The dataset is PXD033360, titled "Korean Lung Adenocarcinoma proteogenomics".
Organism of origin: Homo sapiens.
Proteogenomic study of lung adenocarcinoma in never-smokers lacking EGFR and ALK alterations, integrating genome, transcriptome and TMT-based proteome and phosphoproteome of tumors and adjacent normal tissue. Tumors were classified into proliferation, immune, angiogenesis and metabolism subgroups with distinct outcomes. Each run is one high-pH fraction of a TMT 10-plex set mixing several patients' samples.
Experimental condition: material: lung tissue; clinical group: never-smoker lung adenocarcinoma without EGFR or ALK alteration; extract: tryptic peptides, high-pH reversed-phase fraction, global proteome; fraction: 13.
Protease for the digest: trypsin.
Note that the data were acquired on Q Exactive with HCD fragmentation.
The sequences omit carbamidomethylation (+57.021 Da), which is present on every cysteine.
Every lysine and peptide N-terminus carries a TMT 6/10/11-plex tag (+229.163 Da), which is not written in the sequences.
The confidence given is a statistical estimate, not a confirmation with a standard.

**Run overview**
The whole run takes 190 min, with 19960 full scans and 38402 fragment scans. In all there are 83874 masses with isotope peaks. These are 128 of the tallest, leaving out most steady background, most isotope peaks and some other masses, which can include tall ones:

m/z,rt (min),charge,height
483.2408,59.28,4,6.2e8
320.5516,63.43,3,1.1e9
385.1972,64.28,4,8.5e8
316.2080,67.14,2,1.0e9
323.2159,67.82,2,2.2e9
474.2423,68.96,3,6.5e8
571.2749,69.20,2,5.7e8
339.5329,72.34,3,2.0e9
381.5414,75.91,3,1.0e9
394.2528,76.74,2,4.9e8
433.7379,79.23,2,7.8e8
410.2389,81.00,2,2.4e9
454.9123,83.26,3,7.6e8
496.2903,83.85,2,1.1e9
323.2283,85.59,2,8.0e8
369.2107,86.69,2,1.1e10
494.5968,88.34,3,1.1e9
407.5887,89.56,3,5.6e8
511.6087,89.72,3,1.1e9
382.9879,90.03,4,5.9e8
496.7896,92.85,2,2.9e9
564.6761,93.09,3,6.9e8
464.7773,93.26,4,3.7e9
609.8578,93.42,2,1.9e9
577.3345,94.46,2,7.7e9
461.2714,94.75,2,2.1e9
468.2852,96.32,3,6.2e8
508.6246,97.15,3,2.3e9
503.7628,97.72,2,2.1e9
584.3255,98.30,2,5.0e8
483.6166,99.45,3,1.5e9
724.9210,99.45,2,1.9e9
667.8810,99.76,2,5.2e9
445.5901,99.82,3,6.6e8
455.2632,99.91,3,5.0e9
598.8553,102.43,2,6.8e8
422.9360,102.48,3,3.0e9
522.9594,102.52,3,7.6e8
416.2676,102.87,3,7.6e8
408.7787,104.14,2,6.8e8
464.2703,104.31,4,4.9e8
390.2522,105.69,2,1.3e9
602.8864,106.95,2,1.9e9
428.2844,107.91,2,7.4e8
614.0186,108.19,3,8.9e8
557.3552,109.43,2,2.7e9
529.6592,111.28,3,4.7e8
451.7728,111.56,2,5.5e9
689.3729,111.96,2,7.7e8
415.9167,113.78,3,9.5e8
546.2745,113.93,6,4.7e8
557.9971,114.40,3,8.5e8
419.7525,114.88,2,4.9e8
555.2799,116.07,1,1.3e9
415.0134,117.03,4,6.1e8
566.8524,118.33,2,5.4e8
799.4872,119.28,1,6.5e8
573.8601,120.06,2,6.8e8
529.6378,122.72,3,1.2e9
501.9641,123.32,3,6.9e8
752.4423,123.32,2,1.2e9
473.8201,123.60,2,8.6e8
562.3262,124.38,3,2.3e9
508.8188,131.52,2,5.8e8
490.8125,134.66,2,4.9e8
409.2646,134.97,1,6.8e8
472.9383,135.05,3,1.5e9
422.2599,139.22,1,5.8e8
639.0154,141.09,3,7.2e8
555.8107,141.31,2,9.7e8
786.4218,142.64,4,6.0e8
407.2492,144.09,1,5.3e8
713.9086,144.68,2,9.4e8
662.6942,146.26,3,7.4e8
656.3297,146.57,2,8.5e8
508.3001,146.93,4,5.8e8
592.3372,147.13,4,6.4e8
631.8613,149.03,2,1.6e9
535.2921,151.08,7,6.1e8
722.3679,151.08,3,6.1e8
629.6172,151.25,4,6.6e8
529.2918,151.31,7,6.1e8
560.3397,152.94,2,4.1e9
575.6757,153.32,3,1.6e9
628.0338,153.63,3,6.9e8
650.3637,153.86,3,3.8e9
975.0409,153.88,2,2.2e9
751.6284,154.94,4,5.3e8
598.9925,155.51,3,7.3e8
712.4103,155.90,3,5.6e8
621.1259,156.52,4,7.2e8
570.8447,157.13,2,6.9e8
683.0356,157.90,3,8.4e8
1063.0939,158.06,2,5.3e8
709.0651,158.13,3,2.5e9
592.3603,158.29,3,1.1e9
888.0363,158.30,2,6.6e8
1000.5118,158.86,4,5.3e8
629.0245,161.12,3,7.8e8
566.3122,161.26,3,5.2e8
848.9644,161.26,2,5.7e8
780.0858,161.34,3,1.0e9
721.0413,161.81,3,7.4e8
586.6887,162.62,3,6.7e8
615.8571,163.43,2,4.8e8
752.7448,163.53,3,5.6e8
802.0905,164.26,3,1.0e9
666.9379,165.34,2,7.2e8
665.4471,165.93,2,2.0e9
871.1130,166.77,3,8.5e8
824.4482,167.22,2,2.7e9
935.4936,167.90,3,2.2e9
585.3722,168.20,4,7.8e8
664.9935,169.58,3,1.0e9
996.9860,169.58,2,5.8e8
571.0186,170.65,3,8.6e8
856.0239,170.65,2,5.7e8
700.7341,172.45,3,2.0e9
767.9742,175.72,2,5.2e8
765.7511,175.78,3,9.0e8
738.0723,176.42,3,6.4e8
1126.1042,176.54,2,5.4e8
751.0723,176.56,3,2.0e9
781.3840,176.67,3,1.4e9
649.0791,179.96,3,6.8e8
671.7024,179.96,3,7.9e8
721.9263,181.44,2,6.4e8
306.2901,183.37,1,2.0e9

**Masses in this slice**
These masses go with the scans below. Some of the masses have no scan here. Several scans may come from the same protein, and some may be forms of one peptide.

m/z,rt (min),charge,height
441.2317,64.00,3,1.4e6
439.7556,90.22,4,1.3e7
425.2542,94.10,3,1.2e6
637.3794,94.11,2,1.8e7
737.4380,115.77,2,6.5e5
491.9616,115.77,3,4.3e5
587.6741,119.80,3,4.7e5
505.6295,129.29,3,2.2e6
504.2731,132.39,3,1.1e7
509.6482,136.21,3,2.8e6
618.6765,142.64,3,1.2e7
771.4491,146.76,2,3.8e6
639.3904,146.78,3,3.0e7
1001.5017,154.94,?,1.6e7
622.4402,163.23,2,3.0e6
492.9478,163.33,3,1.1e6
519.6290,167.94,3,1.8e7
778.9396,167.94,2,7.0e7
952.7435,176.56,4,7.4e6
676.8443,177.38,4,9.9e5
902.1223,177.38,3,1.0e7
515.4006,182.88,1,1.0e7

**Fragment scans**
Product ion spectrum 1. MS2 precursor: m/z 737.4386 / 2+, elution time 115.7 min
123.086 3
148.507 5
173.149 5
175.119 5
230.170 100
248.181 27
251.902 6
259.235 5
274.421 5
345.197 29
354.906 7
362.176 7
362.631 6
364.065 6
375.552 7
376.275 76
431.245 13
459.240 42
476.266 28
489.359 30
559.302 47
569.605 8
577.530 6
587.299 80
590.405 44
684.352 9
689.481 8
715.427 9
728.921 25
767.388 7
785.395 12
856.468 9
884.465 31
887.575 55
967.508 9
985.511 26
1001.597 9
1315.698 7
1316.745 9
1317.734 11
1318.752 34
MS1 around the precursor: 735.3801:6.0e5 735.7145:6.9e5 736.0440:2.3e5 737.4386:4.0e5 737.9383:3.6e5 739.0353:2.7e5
Putative IDs:
1) DNQPTVTIK (99%)
Protein: Endoplasmic reticulum chaperone BiP (HSPA5, P11021)
Annotation:
mz,ion
376.275,y1+
489.359,y2+
590.405,y3+
689.481,y4+
887.575,y6+
345.197,b1+
459.240,b2+
587.299,b3+
684.352,b4+
785.395,b5+
884.465,b6+
985.511,b7+
767.388,b5-H2O+
967.508,b7-H2O+
431.245,a2+
559.302,a3+
856.468,a6+
728.921,precursor-NH3++
230.170,intact tag

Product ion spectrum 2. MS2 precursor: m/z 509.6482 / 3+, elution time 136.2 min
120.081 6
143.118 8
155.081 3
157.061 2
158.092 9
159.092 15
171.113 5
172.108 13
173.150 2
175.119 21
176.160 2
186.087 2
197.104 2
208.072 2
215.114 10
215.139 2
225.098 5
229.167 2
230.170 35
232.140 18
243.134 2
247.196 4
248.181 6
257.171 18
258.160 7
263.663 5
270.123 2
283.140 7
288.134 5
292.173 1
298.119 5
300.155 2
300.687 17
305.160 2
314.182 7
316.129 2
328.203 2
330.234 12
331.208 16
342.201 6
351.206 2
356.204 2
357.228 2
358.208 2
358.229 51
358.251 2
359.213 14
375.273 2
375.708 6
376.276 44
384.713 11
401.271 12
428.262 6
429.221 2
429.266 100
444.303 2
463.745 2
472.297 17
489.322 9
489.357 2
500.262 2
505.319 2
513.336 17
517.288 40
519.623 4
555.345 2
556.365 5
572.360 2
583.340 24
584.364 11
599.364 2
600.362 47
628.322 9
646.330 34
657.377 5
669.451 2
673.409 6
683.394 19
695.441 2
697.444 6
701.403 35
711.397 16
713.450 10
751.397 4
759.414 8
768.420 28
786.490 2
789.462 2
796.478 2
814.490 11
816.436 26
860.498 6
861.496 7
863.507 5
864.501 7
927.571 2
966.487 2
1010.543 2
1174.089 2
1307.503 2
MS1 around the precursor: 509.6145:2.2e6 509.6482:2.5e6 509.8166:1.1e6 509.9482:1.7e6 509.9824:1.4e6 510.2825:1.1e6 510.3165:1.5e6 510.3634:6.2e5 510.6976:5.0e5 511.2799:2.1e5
Putative IDs:
1) EIQTLLSHK (99%)
Protein: Nucleolar protein 14 (NOP14, P78316)
Annotation:
mz,ion
376.276,y1+
513.336,y2+
257.171,y2++
300.687,y3++
713.450,y4+
357.228,y4++
359.213,b1+
472.297,b2+
701.403,b4+
814.490,b5+
927.571,b6+
292.173,y3-NH3++
695.441,y4-H2O+
683.394,b4-H2O+
796.478,b5-H2O+
444.303,a2+
572.360,a3+
673.409,a4+
786.490,a5+
230.170,intact tag

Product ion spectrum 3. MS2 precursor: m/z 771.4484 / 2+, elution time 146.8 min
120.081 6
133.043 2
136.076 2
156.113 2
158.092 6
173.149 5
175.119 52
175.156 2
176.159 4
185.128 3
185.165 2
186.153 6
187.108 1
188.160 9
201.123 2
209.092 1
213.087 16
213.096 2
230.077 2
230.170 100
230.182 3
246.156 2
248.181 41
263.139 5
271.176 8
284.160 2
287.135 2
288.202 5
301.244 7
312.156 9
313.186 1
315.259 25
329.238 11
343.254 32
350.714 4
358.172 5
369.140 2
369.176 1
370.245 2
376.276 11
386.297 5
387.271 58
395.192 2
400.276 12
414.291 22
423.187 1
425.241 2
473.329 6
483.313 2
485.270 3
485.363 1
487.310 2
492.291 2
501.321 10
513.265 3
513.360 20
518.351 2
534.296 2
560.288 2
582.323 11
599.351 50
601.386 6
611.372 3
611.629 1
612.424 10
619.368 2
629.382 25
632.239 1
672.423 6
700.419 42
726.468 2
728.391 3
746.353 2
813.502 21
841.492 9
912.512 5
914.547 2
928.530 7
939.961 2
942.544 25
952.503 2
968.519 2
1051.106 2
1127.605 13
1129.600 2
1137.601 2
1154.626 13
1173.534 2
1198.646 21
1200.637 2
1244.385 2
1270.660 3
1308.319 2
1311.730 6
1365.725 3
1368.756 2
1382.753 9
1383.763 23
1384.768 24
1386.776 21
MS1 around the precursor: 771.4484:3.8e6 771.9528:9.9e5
Putative IDs:
1) LASQAIEPDVLR selected as M+1 (99%)
Protein: WD repeat- and FYVE domain-containing protein 4 (WDFY4, Q6ZS81)
Annotation:
mz,ion
175.119,y1+
288.202,y2+
387.271,y3+
599.351,y5+
728.391,y6+
912.512,y8+
1127.605,y10+
1198.646,y11+
343.254,b1+
414.291,b2+
501.321,b3+
629.382,b4+
700.419,b5+
813.502,b6+
942.544,b7+
1154.626,b9+
158.092,y1-NH3+
271.176,y2-NH3+
370.245,y3-NH3+
485.270,y4-NH3+
582.323,y5-NH3+
483.313,b3-H2O+
611.372,b4-H2O+
1137.601,b9-NH3+
315.259,a1+
386.297,a2+
473.329,a3+
601.386,a4+
672.423,a5+
914.547,a7+
185.128,internal AI
213.087,internal PD
287.135,internal ASQ
312.156,internal PDV
313.186,internal QAI
358.172,internal ASQA
425.241,internal PDVL
230.170,intact tag

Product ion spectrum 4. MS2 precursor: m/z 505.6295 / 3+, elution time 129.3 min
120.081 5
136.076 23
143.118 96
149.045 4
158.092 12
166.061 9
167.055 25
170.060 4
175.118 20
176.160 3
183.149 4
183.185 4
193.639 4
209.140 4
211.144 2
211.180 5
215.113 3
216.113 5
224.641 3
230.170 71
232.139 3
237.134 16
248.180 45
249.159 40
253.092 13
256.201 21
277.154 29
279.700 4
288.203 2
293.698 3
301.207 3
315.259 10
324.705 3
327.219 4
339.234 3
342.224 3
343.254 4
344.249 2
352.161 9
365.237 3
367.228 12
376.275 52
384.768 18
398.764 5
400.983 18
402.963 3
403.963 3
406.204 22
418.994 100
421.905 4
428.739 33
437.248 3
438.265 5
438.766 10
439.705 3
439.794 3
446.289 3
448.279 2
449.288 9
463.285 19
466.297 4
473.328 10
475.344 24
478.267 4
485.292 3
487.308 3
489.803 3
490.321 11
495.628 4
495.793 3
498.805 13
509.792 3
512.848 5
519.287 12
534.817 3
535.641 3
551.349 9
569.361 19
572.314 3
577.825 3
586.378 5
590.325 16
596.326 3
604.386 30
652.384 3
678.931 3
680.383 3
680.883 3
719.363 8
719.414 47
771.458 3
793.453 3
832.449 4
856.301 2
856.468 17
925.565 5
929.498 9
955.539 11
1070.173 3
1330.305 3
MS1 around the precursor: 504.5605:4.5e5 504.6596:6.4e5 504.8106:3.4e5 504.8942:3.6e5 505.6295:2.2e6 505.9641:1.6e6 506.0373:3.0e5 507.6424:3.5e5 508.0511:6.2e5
Putative IDs:
1) RLSPLEALSSGR (90%)
Protein: WD repeat- and FYVE domain-containing protein 4 (WDFY4, Q6ZS81)
Annotation:
mz,ion
175.118,y1+
232.139,y2+
406.204,y4+
519.287,y5+
590.325,y6+
719.363,y7+
832.449,y8+
929.498,y9+
193.639,b1++
293.698,b3++
342.224,b4++
398.764,b5++
925.565,b6+
463.285,b6++
498.805,b7++
158.092,y1-NH3+
215.113,y2-NH3+
572.314,y6-H2O+
569.361,b3-NH3+
489.803,b7-H2O++
230.170,intact tag

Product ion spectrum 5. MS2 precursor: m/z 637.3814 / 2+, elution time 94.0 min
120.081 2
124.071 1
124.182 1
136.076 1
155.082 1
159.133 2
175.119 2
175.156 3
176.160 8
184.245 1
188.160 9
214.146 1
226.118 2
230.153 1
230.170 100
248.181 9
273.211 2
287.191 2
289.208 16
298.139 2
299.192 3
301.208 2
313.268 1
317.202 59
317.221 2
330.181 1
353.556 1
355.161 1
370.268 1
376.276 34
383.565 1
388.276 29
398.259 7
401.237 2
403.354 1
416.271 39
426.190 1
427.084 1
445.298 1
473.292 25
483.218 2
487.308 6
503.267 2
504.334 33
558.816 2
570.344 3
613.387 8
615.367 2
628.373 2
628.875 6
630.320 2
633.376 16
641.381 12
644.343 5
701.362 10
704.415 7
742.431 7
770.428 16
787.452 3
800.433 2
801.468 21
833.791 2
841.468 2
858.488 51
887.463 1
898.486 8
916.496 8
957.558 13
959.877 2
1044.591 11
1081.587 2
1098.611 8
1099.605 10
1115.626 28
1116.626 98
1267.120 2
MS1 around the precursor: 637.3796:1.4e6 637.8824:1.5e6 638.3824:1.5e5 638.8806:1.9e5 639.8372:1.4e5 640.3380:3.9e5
Putative IDs:
1) SVGPAEQK (99%)
Protein: Calpain-9 (CAPN9, O14815)
Annotation:
mz,ion
376.276,y1+
504.334,y2+
633.376,y3+
704.415,y4+
801.468,y5+
401.237,y5++
858.488,y6+
957.558,y7+
317.202,b1+
416.271,b2+
473.292,b3+
570.344,b4+
641.381,b5+
770.428,b6+
898.486,b7+
487.308,y2-NH3+
615.367,y3-H2O+
841.468,y6-NH3+
398.259,b2-H2O+
289.208,a1+
388.276,a2+
445.298,a3+
613.387,a5+
742.431,a6+
628.373,precursor-H2O++
155.082,internal GP
226.118,internal GPA
298.139,internal PAE
355.161,internal GPAE
230.170,intact tag

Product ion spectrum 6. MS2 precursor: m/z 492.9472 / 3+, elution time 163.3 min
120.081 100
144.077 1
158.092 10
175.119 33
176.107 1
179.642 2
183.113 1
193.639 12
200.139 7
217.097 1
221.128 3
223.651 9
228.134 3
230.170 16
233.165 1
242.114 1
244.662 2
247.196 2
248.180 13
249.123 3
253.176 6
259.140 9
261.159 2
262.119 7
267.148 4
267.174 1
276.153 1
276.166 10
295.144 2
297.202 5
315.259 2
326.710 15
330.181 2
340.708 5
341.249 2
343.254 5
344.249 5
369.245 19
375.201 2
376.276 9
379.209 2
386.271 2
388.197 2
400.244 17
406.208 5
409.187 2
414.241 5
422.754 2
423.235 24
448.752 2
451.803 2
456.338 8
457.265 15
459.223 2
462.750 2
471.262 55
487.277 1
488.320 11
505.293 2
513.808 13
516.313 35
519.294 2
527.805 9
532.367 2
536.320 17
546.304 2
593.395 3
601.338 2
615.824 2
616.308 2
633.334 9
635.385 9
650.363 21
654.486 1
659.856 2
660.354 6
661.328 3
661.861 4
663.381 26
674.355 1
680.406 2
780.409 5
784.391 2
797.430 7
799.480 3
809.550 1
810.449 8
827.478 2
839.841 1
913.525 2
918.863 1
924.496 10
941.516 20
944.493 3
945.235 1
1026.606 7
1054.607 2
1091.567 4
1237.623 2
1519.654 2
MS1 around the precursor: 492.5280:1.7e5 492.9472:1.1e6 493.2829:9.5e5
Putative IDs:
1) RFFFNIFTR (99%)
Protein: Tissue factor pathway inhibitor (TFPI, P10646)
Annotation:
mz,ion
175.119,y1+
276.166,y2+
423.235,y3+
536.320,y4+
650.363,y5+
797.430,y6+
944.493,y7+
1091.567,y8+
386.271,b1+
193.639,b1++
267.174,b2++
680.406,b3+
340.708,b3++
827.478,b4+
414.241,b4++
941.516,b5+
471.262,b5++
1054.607,b6+
527.805,b6++
601.338,b7++
158.092,y1-NH3+
259.140,y2-NH3+
406.208,y3-NH3+
519.294,y4-NH3+
633.334,y5-NH3+
780.409,y6-NH3+
516.313,b2-NH3+
663.381,b3-NH3+
810.449,b4-NH3+
924.496,b5-NH3+
462.750,b5-NH3++
799.480,a4+
913.525,a5+
1026.606,a6+
487.277,precursor-NH3+++
200.139,internal NI-CO
221.128,internal FT-CO
228.134,internal NI
233.165,internal IF-CO
249.123,internal FT
261.159,internal IF
262.119,internal FN
267.148,internal FF-CO
295.144,internal FF
375.201,internal FNI
409.187,internal FFN
120.081,immonium F
230.170,intact tag

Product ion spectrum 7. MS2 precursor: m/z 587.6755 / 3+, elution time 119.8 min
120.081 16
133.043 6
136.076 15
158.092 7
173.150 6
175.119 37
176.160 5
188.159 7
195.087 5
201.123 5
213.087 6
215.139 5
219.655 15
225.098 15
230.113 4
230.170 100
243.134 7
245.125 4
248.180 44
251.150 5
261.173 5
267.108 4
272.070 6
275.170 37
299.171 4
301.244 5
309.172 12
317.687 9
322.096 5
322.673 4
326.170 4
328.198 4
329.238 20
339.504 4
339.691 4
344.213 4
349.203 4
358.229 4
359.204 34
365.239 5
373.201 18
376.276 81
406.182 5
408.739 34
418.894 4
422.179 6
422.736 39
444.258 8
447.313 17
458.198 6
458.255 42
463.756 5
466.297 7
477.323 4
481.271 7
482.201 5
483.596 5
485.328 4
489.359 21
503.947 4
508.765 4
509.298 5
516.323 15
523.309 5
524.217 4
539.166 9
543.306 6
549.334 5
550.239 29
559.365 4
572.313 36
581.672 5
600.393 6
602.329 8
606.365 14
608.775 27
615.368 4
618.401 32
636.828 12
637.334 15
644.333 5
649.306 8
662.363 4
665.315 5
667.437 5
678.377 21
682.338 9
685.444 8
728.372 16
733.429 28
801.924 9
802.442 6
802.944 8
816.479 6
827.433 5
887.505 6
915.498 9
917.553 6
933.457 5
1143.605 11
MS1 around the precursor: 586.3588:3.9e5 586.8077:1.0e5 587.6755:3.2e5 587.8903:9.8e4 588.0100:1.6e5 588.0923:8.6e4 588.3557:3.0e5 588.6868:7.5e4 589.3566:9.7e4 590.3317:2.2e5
Putative IDs:
1) RACQVALDEIK (99%)
Protein: Brefeldin A-inhibited guanine nucleotide-exchange protein 2 (ARFGEF2, Q9Y6D5)
Annotation:
mz,ion
376.276,y1+
489.359,y2+
618.401,y3+
733.429,y4+
917.553,y6+
309.172,b3++
373.201,b4++
422.736,b5++
915.498,b6+
458.255,b6++
1143.605,b8+
572.313,b8++
636.828,b9++
600.393,y3-H2O+
728.372,b4-NH3+
827.433,b5-NH3+
887.505,a6+
581.672,precursor-H2O+++
299.171,internal QVA
133.043,immonium C(cam)
230.170,intact tag
637.334,b9++ iso1

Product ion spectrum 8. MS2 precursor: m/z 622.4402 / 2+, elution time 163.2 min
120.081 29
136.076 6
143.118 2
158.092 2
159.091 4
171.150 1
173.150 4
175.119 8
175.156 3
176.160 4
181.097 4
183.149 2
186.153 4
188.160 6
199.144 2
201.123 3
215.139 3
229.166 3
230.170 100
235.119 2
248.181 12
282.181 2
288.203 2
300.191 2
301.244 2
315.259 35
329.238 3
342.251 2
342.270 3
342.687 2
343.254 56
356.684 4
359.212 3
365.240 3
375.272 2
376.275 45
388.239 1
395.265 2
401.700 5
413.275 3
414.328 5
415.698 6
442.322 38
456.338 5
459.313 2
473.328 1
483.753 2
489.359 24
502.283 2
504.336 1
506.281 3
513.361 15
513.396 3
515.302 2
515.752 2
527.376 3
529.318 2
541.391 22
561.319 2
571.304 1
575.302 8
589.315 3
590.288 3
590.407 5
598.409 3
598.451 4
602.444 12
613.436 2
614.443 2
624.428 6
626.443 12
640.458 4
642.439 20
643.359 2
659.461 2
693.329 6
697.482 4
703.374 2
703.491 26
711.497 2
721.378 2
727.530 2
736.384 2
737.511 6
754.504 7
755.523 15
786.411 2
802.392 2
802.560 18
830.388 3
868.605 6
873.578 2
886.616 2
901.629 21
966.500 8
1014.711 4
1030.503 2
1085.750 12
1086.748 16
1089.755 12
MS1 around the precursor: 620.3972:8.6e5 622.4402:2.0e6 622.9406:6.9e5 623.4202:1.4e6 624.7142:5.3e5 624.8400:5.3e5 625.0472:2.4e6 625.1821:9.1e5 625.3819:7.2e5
Putative IDs:
1) IVVTLLK (90%)
2) IVVTILK (5%)
Leucine and isoleucine cannot be told apart here.
Protein: WD repeat- and FYVE domain-containing protein 4 (WDFY4, Q6ZS81) (or a close relative)
Annotation (top candidate):
mz,ion
376.275,y1+
489.359,y2+
602.444,y3+
703.491,y4+
802.560,y5+
901.629,y6+
343.254,b1+
442.322,b2+
541.391,b3+
642.439,b4+
755.523,b5+
868.605,b6+
624.428,b4-H2O+
737.511,b5-H2O+
315.259,a1+
414.328,a2+
513.396,a3+
614.443,a4+
727.530,a5+
613.436,precursor-H2O++
171.150,internal VV-CO
199.144,internal VV
201.123,internal VT
215.139,internal TL
282.181,internal VVT-H2O
300.191,internal VVT
413.275,internal VVTL
230.170,intact tag

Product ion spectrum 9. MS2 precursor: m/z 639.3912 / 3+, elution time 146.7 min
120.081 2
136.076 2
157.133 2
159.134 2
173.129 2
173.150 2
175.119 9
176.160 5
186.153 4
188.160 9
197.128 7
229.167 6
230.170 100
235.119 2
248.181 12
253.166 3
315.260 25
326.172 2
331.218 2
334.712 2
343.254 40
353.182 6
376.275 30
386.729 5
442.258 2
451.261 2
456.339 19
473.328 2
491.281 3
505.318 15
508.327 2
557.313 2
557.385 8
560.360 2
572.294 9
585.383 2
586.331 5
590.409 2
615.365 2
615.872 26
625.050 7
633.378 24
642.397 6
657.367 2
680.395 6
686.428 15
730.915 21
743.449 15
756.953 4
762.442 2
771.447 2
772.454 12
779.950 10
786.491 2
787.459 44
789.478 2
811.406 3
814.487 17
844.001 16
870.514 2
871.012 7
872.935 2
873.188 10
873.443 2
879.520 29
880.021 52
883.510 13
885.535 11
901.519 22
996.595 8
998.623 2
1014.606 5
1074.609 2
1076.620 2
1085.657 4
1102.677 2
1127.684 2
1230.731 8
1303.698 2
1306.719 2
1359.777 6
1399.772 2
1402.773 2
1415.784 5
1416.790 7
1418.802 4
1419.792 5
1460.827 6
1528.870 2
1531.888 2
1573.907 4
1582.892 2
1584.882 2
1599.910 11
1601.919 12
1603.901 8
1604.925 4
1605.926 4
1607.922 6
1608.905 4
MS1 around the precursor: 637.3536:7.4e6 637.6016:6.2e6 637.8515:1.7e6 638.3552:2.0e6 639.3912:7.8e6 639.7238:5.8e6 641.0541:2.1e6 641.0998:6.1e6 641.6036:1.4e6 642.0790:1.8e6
Putative IDs:
1) IITEGASILRQEK (99%)
Protein: Protein phosphatase 3 catalytic subunit alpha (PPP3CA, Q08209)
Annotation:
mz,ion
376.275,y1+
505.318,y2+
253.166,y2++
633.378,y3+
789.478,y4+
508.327,y6++
1102.677,y7+
1230.731,y9+
615.872,y9++
1359.777,y10+
680.395,y10++
1460.827,y11+
730.915,y11++
1573.907,y12+
787.459,y12++
343.254,b1+
456.339,b2+
557.385,b3+
686.428,b4+
743.449,b5+
814.487,b6+
901.519,b7+
1014.606,b8+
1127.684,b9+
642.397,b10++
615.365,y3-H2O+
772.454,y4-NH3+
386.729,y4-NH3++
885.535,y5-NH3+
998.623,y6-NH3+
1085.657,y7-NH3+
883.510,b7-H2O+
996.595,b8-H2O+
762.442,b12-NH3++
315.260,a1+
786.491,a6+
230.170,intact tag

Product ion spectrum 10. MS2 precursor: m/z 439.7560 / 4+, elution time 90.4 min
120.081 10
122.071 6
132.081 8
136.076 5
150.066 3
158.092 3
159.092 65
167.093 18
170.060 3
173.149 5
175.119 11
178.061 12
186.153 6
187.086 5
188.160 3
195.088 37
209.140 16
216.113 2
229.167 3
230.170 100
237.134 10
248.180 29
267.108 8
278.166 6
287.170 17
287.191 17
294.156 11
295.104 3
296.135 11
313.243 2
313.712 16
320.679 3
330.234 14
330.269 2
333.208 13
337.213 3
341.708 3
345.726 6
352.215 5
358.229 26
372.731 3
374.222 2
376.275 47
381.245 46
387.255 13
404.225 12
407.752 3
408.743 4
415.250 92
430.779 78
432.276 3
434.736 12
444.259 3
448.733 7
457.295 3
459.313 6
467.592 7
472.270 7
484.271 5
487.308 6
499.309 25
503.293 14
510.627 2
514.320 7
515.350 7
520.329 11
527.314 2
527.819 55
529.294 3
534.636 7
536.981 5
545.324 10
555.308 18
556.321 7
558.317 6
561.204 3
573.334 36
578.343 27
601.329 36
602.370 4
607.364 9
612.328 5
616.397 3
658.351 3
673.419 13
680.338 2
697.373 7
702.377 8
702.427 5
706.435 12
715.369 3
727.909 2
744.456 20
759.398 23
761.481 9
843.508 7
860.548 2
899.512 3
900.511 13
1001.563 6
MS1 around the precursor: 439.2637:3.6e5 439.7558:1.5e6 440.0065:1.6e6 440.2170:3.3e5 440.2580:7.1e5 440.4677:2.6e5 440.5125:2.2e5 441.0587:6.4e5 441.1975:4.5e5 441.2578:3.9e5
Putative IDs:
1) GAGWTGHVAGTRK (99%)
Protein: Nicotinate-nucleotide pyrophosphorylase [carboxylating] (QPRT, Q15274)
Annotation:
mz,ion
376.275,y1+
345.726,y4++
761.481,y5+
381.245,y5++
860.548,y6+
430.779,y6++
499.309,y7++
333.208,y7+++
527.819,y8++
352.215,y8+++
578.343,y9++
287.191,b1+
358.229,b2+
415.250,b3+
601.329,b4+
702.377,b5+
759.398,b6+
448.733,b7++
515.350,y2-NH3+
616.397,y3-NH3+
673.419,y4-NH3+
337.213,y4-NH3++
744.456,y5-NH3+
372.731,y5-NH3++
330.234,a2+
387.255,a3+
573.334,a4+
167.093,internal GH-CO
195.088,internal GH
209.140,internal HV-CO
237.134,internal HV
294.156,internal GHV
296.135,internal TGH
159.092,immonium W
230.170,intact tag

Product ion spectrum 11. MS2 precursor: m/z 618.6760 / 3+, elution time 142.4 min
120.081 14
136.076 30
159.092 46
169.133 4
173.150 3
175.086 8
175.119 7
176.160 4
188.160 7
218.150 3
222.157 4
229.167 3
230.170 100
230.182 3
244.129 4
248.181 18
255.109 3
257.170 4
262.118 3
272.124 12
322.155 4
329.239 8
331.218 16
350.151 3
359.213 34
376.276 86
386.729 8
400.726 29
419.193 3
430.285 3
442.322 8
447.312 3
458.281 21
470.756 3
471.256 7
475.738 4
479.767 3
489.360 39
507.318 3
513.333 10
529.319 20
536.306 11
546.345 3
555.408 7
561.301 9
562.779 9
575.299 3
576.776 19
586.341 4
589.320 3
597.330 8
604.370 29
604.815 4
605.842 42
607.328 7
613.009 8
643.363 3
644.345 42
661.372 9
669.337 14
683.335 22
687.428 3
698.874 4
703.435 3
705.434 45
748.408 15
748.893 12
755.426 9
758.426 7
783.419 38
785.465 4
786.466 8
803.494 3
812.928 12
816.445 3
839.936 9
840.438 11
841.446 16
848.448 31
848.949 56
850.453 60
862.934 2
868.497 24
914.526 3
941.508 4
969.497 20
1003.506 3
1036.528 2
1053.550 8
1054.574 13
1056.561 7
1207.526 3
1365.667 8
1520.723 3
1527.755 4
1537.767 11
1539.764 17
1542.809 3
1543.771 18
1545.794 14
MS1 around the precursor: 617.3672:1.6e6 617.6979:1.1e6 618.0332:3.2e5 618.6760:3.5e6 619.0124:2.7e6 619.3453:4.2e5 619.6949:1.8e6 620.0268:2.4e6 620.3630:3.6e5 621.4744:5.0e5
Putative IDs:
1) EVADRWYSEIK (99%)
Protein: Golgi-associated plant pathogenesis-related protein 1 (GLIPR2, Q9H4G4)
Annotation:
mz,ion
376.276,y1+
489.360,y2+
705.434,y4+
868.497,y5+
1054.574,y6+
605.842,y7++
698.874,y9++
748.408,y10++
359.213,b1+
458.281,b2+
529.319,b3+
644.345,b4+
400.726,b5++
575.299,b7++
1365.667,b9+
683.335,b9++
687.428,y4-H2O+
597.330,y7-NH3++
783.419,b5-NH3+
969.497,b6-NH3+
331.218,a1+
430.285,a2+
322.155,internal WY-CO
350.151,internal WY
136.076,immonium Y
159.092,immonium W
230.170,intact tag

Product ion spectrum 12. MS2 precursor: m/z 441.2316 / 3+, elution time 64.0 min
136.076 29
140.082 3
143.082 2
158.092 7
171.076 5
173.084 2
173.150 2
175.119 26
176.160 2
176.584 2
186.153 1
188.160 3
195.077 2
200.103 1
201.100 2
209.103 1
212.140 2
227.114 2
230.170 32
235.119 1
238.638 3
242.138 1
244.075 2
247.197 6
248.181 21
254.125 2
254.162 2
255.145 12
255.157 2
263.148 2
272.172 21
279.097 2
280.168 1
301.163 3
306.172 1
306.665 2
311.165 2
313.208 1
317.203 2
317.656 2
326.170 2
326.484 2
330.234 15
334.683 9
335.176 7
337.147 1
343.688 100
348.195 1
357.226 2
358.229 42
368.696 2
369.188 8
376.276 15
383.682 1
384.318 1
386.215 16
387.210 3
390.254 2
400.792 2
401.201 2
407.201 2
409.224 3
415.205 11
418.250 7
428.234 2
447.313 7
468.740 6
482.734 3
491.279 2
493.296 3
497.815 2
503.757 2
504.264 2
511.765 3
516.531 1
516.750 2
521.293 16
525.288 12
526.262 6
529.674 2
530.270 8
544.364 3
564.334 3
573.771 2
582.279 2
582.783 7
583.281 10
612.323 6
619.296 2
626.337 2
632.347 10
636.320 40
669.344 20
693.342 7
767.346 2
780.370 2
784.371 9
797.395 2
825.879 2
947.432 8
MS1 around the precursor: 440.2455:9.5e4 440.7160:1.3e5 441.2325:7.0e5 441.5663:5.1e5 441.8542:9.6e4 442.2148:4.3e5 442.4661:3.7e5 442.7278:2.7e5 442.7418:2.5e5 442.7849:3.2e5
Putative IDs:
1) QYDGSRNPR (99%)
Protein: Membrane-associated progesterone receptor component 2 (PGRMC2, O15173)
Annotation:
mz,ion
175.119,y1+
272.172,y2+
386.215,y3+
343.688,y6++
401.201,y7++
482.734,y8++
358.229,b1+
521.293,b2+
636.320,b3+
693.342,b4+
780.370,b5+
468.740,b6++
158.092,y1-NH3+
254.162,y2-H2O+
255.145,y2-NH3+
369.188,y3-NH3+
525.288,y4-NH3+
263.148,y4-NH3++
612.323,y5-NH3+
306.172,y5-H2O++
306.665,y5-NH3++
669.344,y6-NH3+
334.683,y6-H2O++
335.176,y6-NH3++
784.371,y7-NH3+
947.432,y8-NH3+
504.264,b2-NH3+
619.296,b3-NH3+
330.234,a1+
493.296,a2+
279.097,internal YD
301.163,internal GSR
415.205,internal GSRN
136.076,immonium Y
230.170,intact tag

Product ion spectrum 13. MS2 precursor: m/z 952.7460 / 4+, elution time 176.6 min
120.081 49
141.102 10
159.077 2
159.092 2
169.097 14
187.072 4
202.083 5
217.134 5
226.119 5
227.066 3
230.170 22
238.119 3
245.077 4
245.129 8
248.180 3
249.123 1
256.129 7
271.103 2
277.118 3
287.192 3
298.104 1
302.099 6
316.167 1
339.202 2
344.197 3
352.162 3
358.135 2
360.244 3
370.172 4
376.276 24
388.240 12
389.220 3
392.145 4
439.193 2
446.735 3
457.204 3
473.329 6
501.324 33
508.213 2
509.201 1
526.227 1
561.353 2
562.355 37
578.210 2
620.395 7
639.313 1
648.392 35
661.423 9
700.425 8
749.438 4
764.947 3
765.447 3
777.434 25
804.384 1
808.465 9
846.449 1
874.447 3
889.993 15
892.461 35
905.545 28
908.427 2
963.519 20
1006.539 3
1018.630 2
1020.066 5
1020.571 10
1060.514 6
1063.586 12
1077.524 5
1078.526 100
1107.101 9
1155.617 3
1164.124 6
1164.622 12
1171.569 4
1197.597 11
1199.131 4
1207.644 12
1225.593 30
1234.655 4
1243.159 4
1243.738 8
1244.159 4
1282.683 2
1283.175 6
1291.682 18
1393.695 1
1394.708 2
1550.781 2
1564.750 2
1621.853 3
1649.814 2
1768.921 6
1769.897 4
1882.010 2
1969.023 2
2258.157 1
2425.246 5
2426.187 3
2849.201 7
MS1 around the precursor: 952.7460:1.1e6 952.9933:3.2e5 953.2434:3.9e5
Putative IDs:
1) GTLFEDADFPASNSSLFYSERPQIPFVWK selected as M+1 (99%)
Protein: Calpain-9 (CAPN9, O14815)
Annotation:
mz,ion
376.276,y1+
562.355,y2+
661.423,y3+
905.545,y5+
1018.630,y6+
1243.738,y8+
700.425,y9++
764.947,y10++
808.465,y11++
889.993,y12++
963.519,y13++
1020.066,y14++
1063.586,y15++
1107.101,y16++
1164.124,y17++
1207.644,y18++
1243.159,y19++
1291.682,y20++
287.192,b1+
388.240,b2+
501.324,b3+
648.392,b4+
777.434,b5+
892.461,b6+
1078.526,b8+
1225.593,b9+
1393.695,b11+
1155.617,y17-NH3++
1199.131,y18-NH3++
1234.655,y19-NH3++
1282.683,y20-H2O++
1283.175,y20-NH3++
874.447,b6-H2O+
1060.514,b8-H2O+
360.244,a2+
473.329,a3+
620.395,a4+
749.438,a5+
1197.597,a9+
141.102,internal PA-CO
159.077,internal AS
169.097,internal PA
187.072,internal DA
202.083,internal SN
217.134,internal FP-CO
226.119,internal PQ
227.066,internal ED-H2O
238.119,internal PAS-H2O
245.077,internal ED
245.129,internal FP
249.123,internal FE-CO
256.129,internal PAS
277.118,internal FE
302.099,internal DAD
316.167,internal FPA
339.202,internal PQI
344.197,internal PFV
370.172,internal PASN
392.145,internal FED
457.204,internal PASNS
120.081,immonium F
159.092,immonium W
230.170,intact tag
765.447,y10++ iso1
1020.571,y14++ iso1
1164.622,y17++ iso1
1394.708,b11+ iso1

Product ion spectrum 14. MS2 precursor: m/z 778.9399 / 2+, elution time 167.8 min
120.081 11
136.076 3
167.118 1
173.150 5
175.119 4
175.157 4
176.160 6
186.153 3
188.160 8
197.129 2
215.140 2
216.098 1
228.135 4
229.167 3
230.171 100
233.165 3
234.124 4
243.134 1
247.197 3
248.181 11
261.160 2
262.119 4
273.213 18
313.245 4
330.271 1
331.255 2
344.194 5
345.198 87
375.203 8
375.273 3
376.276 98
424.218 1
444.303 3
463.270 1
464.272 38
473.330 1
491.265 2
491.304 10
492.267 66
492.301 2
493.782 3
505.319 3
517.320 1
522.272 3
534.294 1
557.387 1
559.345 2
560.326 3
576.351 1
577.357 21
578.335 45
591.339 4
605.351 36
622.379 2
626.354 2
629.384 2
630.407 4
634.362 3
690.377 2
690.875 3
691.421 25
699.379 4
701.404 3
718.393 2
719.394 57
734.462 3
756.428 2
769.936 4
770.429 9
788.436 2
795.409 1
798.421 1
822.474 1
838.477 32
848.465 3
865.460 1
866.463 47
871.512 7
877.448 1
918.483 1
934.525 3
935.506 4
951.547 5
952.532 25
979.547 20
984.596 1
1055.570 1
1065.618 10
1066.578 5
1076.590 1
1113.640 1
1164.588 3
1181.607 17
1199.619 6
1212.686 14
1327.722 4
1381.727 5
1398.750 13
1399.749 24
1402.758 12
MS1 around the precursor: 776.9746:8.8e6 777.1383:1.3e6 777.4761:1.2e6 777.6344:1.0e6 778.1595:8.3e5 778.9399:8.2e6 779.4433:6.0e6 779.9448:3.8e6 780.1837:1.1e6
Putative IDs:
1) DFINFISDK (99%)
Protein: Thioredoxin-related transmembrane protein 1 (TMX1, Q9H3N1)
Annotation:
mz,ion
376.276,y1+
491.304,y2+
578.335,y3+
691.421,y4+
952.532,y6+
1065.618,y7+
1212.686,y8+
345.198,b1+
492.267,b2+
605.351,b3+
719.394,b4+
866.463,b5+
979.547,b6+
1066.578,b7+
1181.607,b8+
560.326,y3-H2O+
934.525,y6-H2O+
935.506,y6-NH3+
1164.588,b8-NH3+
464.272,a2+
577.357,a3+
951.547,a6+
769.936,precursor-H2O++
770.429,precursor-NH3++
228.135,internal IN
233.165,internal FI-CO
234.124,internal NF-CO
261.160,internal FI
262.119,internal NF
375.203,internal FIN
522.272,internal FINF
120.081,immonium F
230.171,intact tag

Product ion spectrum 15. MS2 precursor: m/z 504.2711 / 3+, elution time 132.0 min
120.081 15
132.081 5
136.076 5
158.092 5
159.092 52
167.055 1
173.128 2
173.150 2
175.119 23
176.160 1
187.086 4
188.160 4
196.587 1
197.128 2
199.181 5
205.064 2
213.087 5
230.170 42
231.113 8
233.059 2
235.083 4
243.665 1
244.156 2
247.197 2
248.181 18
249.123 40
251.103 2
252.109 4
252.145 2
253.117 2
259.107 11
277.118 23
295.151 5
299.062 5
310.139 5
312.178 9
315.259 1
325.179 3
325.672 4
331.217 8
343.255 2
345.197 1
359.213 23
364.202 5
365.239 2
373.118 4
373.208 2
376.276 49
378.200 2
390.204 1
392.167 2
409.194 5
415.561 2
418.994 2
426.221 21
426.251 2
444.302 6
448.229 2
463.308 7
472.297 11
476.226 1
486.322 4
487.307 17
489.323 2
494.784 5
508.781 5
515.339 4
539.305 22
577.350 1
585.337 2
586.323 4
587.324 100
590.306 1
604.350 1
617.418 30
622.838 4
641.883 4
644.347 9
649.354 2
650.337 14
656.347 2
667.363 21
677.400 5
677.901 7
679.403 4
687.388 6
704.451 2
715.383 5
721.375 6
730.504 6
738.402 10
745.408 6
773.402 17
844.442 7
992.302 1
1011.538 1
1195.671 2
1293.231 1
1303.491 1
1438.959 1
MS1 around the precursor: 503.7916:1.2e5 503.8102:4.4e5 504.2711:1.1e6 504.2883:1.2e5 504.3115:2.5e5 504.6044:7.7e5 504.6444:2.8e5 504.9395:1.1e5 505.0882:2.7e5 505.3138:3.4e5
Putative IDs:
1) EIDWAQLNHR (99%)
Protein: Protein kinase C eta type (PRKCH, P24723)
Annotation:
mz,ion
175.119,y1+
312.178,y2+
426.221,y3+
539.305,y4+
667.363,y5+
738.402,y6+
359.213,b1+
472.297,b2+
587.324,b3+
773.402,b4+
844.442,b5+
158.092,y1-NH3+
295.151,y2-NH3+
409.194,y3-NH3+
650.337,y5-NH3+
325.672,y5-NH3++
721.375,y6-NH3+
331.217,a1+
444.302,a2+
745.408,a4+
252.109,internal NH
159.092,immonium W
230.170,intact tag

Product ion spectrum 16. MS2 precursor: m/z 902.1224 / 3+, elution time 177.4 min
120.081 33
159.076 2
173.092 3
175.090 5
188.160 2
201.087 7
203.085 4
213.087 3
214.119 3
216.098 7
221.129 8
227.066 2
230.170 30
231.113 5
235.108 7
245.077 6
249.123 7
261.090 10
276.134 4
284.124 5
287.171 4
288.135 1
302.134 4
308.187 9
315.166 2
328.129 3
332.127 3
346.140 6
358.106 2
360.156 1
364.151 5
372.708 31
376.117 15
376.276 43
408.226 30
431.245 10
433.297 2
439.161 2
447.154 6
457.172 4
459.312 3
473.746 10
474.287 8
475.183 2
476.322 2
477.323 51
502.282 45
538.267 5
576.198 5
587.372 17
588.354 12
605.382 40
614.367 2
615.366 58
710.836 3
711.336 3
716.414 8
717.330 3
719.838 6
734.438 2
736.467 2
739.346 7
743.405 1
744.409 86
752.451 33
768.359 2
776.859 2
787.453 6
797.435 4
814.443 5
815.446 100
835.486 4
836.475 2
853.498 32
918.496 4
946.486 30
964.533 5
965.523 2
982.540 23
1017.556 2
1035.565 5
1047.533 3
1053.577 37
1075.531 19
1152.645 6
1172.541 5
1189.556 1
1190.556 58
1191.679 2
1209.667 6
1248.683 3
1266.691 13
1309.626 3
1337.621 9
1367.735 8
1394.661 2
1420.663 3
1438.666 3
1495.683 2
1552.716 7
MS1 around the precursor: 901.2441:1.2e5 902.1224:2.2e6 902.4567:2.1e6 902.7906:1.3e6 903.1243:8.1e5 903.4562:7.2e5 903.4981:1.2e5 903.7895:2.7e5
Putative IDs:
1) GGSAIEAMEDFTGGVAETFQTK (99%)
Protein: Calpain-9 (CAPN9, O14815)
Annotation:
mz,ion
376.276,y1+
477.323,y2+
605.382,y3+
752.451,y4+
853.498,y5+
982.540,y6+
1053.577,y7+
1152.645,y8+
1209.667,y9+
1266.691,y10+
1367.735,y11+
431.245,b3+
502.282,b4+
615.366,b5+
744.409,b6+
815.446,b7+
946.486,b8+
1075.531,b9+
1190.556,b10+
1337.621,b11+
1438.666,b12+
1495.683,b13+
1552.716,b14+
459.312,y2-H2O+
587.372,y3-H2O+
588.354,y3-NH3+
734.438,y4-H2O+
835.486,y5-H2O+
836.475,y5-NH3+
964.533,y6-H2O+
965.523,y6-NH3+
1035.565,y7-H2O+
1248.683,y10-H2O+
797.435,b7-H2O+
1172.541,b10-H2O+
1420.663,b12-H2O+
474.287,a4+
716.414,a6+
787.453,a7+
918.496,a8+
1047.533,a9+
1309.626,a11+
159.076,internal SA
173.092,internal EA-CO
175.090,internal AM-CO
201.087,internal EA
203.085,internal AM
214.119,internal GGV
216.098,internal GSA
221.129,internal FT-CO
227.066,internal ED-H2O
231.113,internal FT-H2O
245.077,internal ED
249.123,internal FT
261.090,internal ME
276.134,internal FQ
284.124,internal AET-H2O
302.134,internal AET
315.166,internal TGGV
332.127,internal EAM
346.140,internal DFT-H2O
358.106,internal MED-H2O
364.151,internal DFT
376.117,internal MED
447.154,internal AMED
120.081,immonium F
230.170,intact tag

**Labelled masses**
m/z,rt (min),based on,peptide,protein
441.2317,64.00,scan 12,QYDGSRNPR,PGRMC2
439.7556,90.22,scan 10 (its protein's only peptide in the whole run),GAGWTGHVAGTRK,QPRT (rests on one peptide)
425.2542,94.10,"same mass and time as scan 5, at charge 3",SVGPAEQK,CAPN9
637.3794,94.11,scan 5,SVGPAEQK,CAPN9
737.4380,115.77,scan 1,DNQPTVTIK,HSPA5
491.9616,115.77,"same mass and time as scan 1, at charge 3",DNQPTVTIK,HSPA5
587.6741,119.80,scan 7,RACQVALDEIK,ARFGEF2
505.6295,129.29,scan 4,RLSPLEALSSGR,WDFY4
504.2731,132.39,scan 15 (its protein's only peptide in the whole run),EIDWAQLNHR,PRKCH (rests on one peptide)
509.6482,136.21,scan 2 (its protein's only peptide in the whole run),EIQTLLSHK,NOP14 (rests on one peptide)
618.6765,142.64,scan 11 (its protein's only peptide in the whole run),EVADRWYSEIK,GLIPR2 (rests on one peptide)
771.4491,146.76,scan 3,LASQAIEPDVLR selected as M+1,WDFY4
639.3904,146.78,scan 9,IITEGASILRQEK,PPP3CA
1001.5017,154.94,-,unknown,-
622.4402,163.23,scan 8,IVVTLLK,WDFY4 (or a close relative)
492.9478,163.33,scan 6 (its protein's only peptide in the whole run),RFFFNIFTR,TFPI (rests on one peptide)
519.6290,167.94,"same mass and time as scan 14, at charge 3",DFINFISDK,TMX1
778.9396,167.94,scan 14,DFINFISDK,TMX1
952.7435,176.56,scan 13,GTLFEDADFPASNSSLFYSERPQIPFVWK selected as M+1,CAPN9
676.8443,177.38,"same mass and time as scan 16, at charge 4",GGSAIEAMEDFTGGVAETFQTK,CAPN9
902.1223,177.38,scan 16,GGSAIEAMEDFTGGVAETFQTK,CAPN9
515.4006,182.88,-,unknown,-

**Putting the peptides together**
- Scans 3, 4 and 8: 3 peptides of WD repeat- and FYVE domain-containing protein 4 (WDFY4, Q6ZS81). These scans cover residues 550-556, 912-923 and 2303-2314 of its 3184 residues. 1 of the peptides could also come from a close relative.
- Scans 5, 13 and 16: 3 peptides of Calpain-9 (CAPN9, O14815). These scans cover residues 40-68, 189-210 and 298-305 of its 690 residues.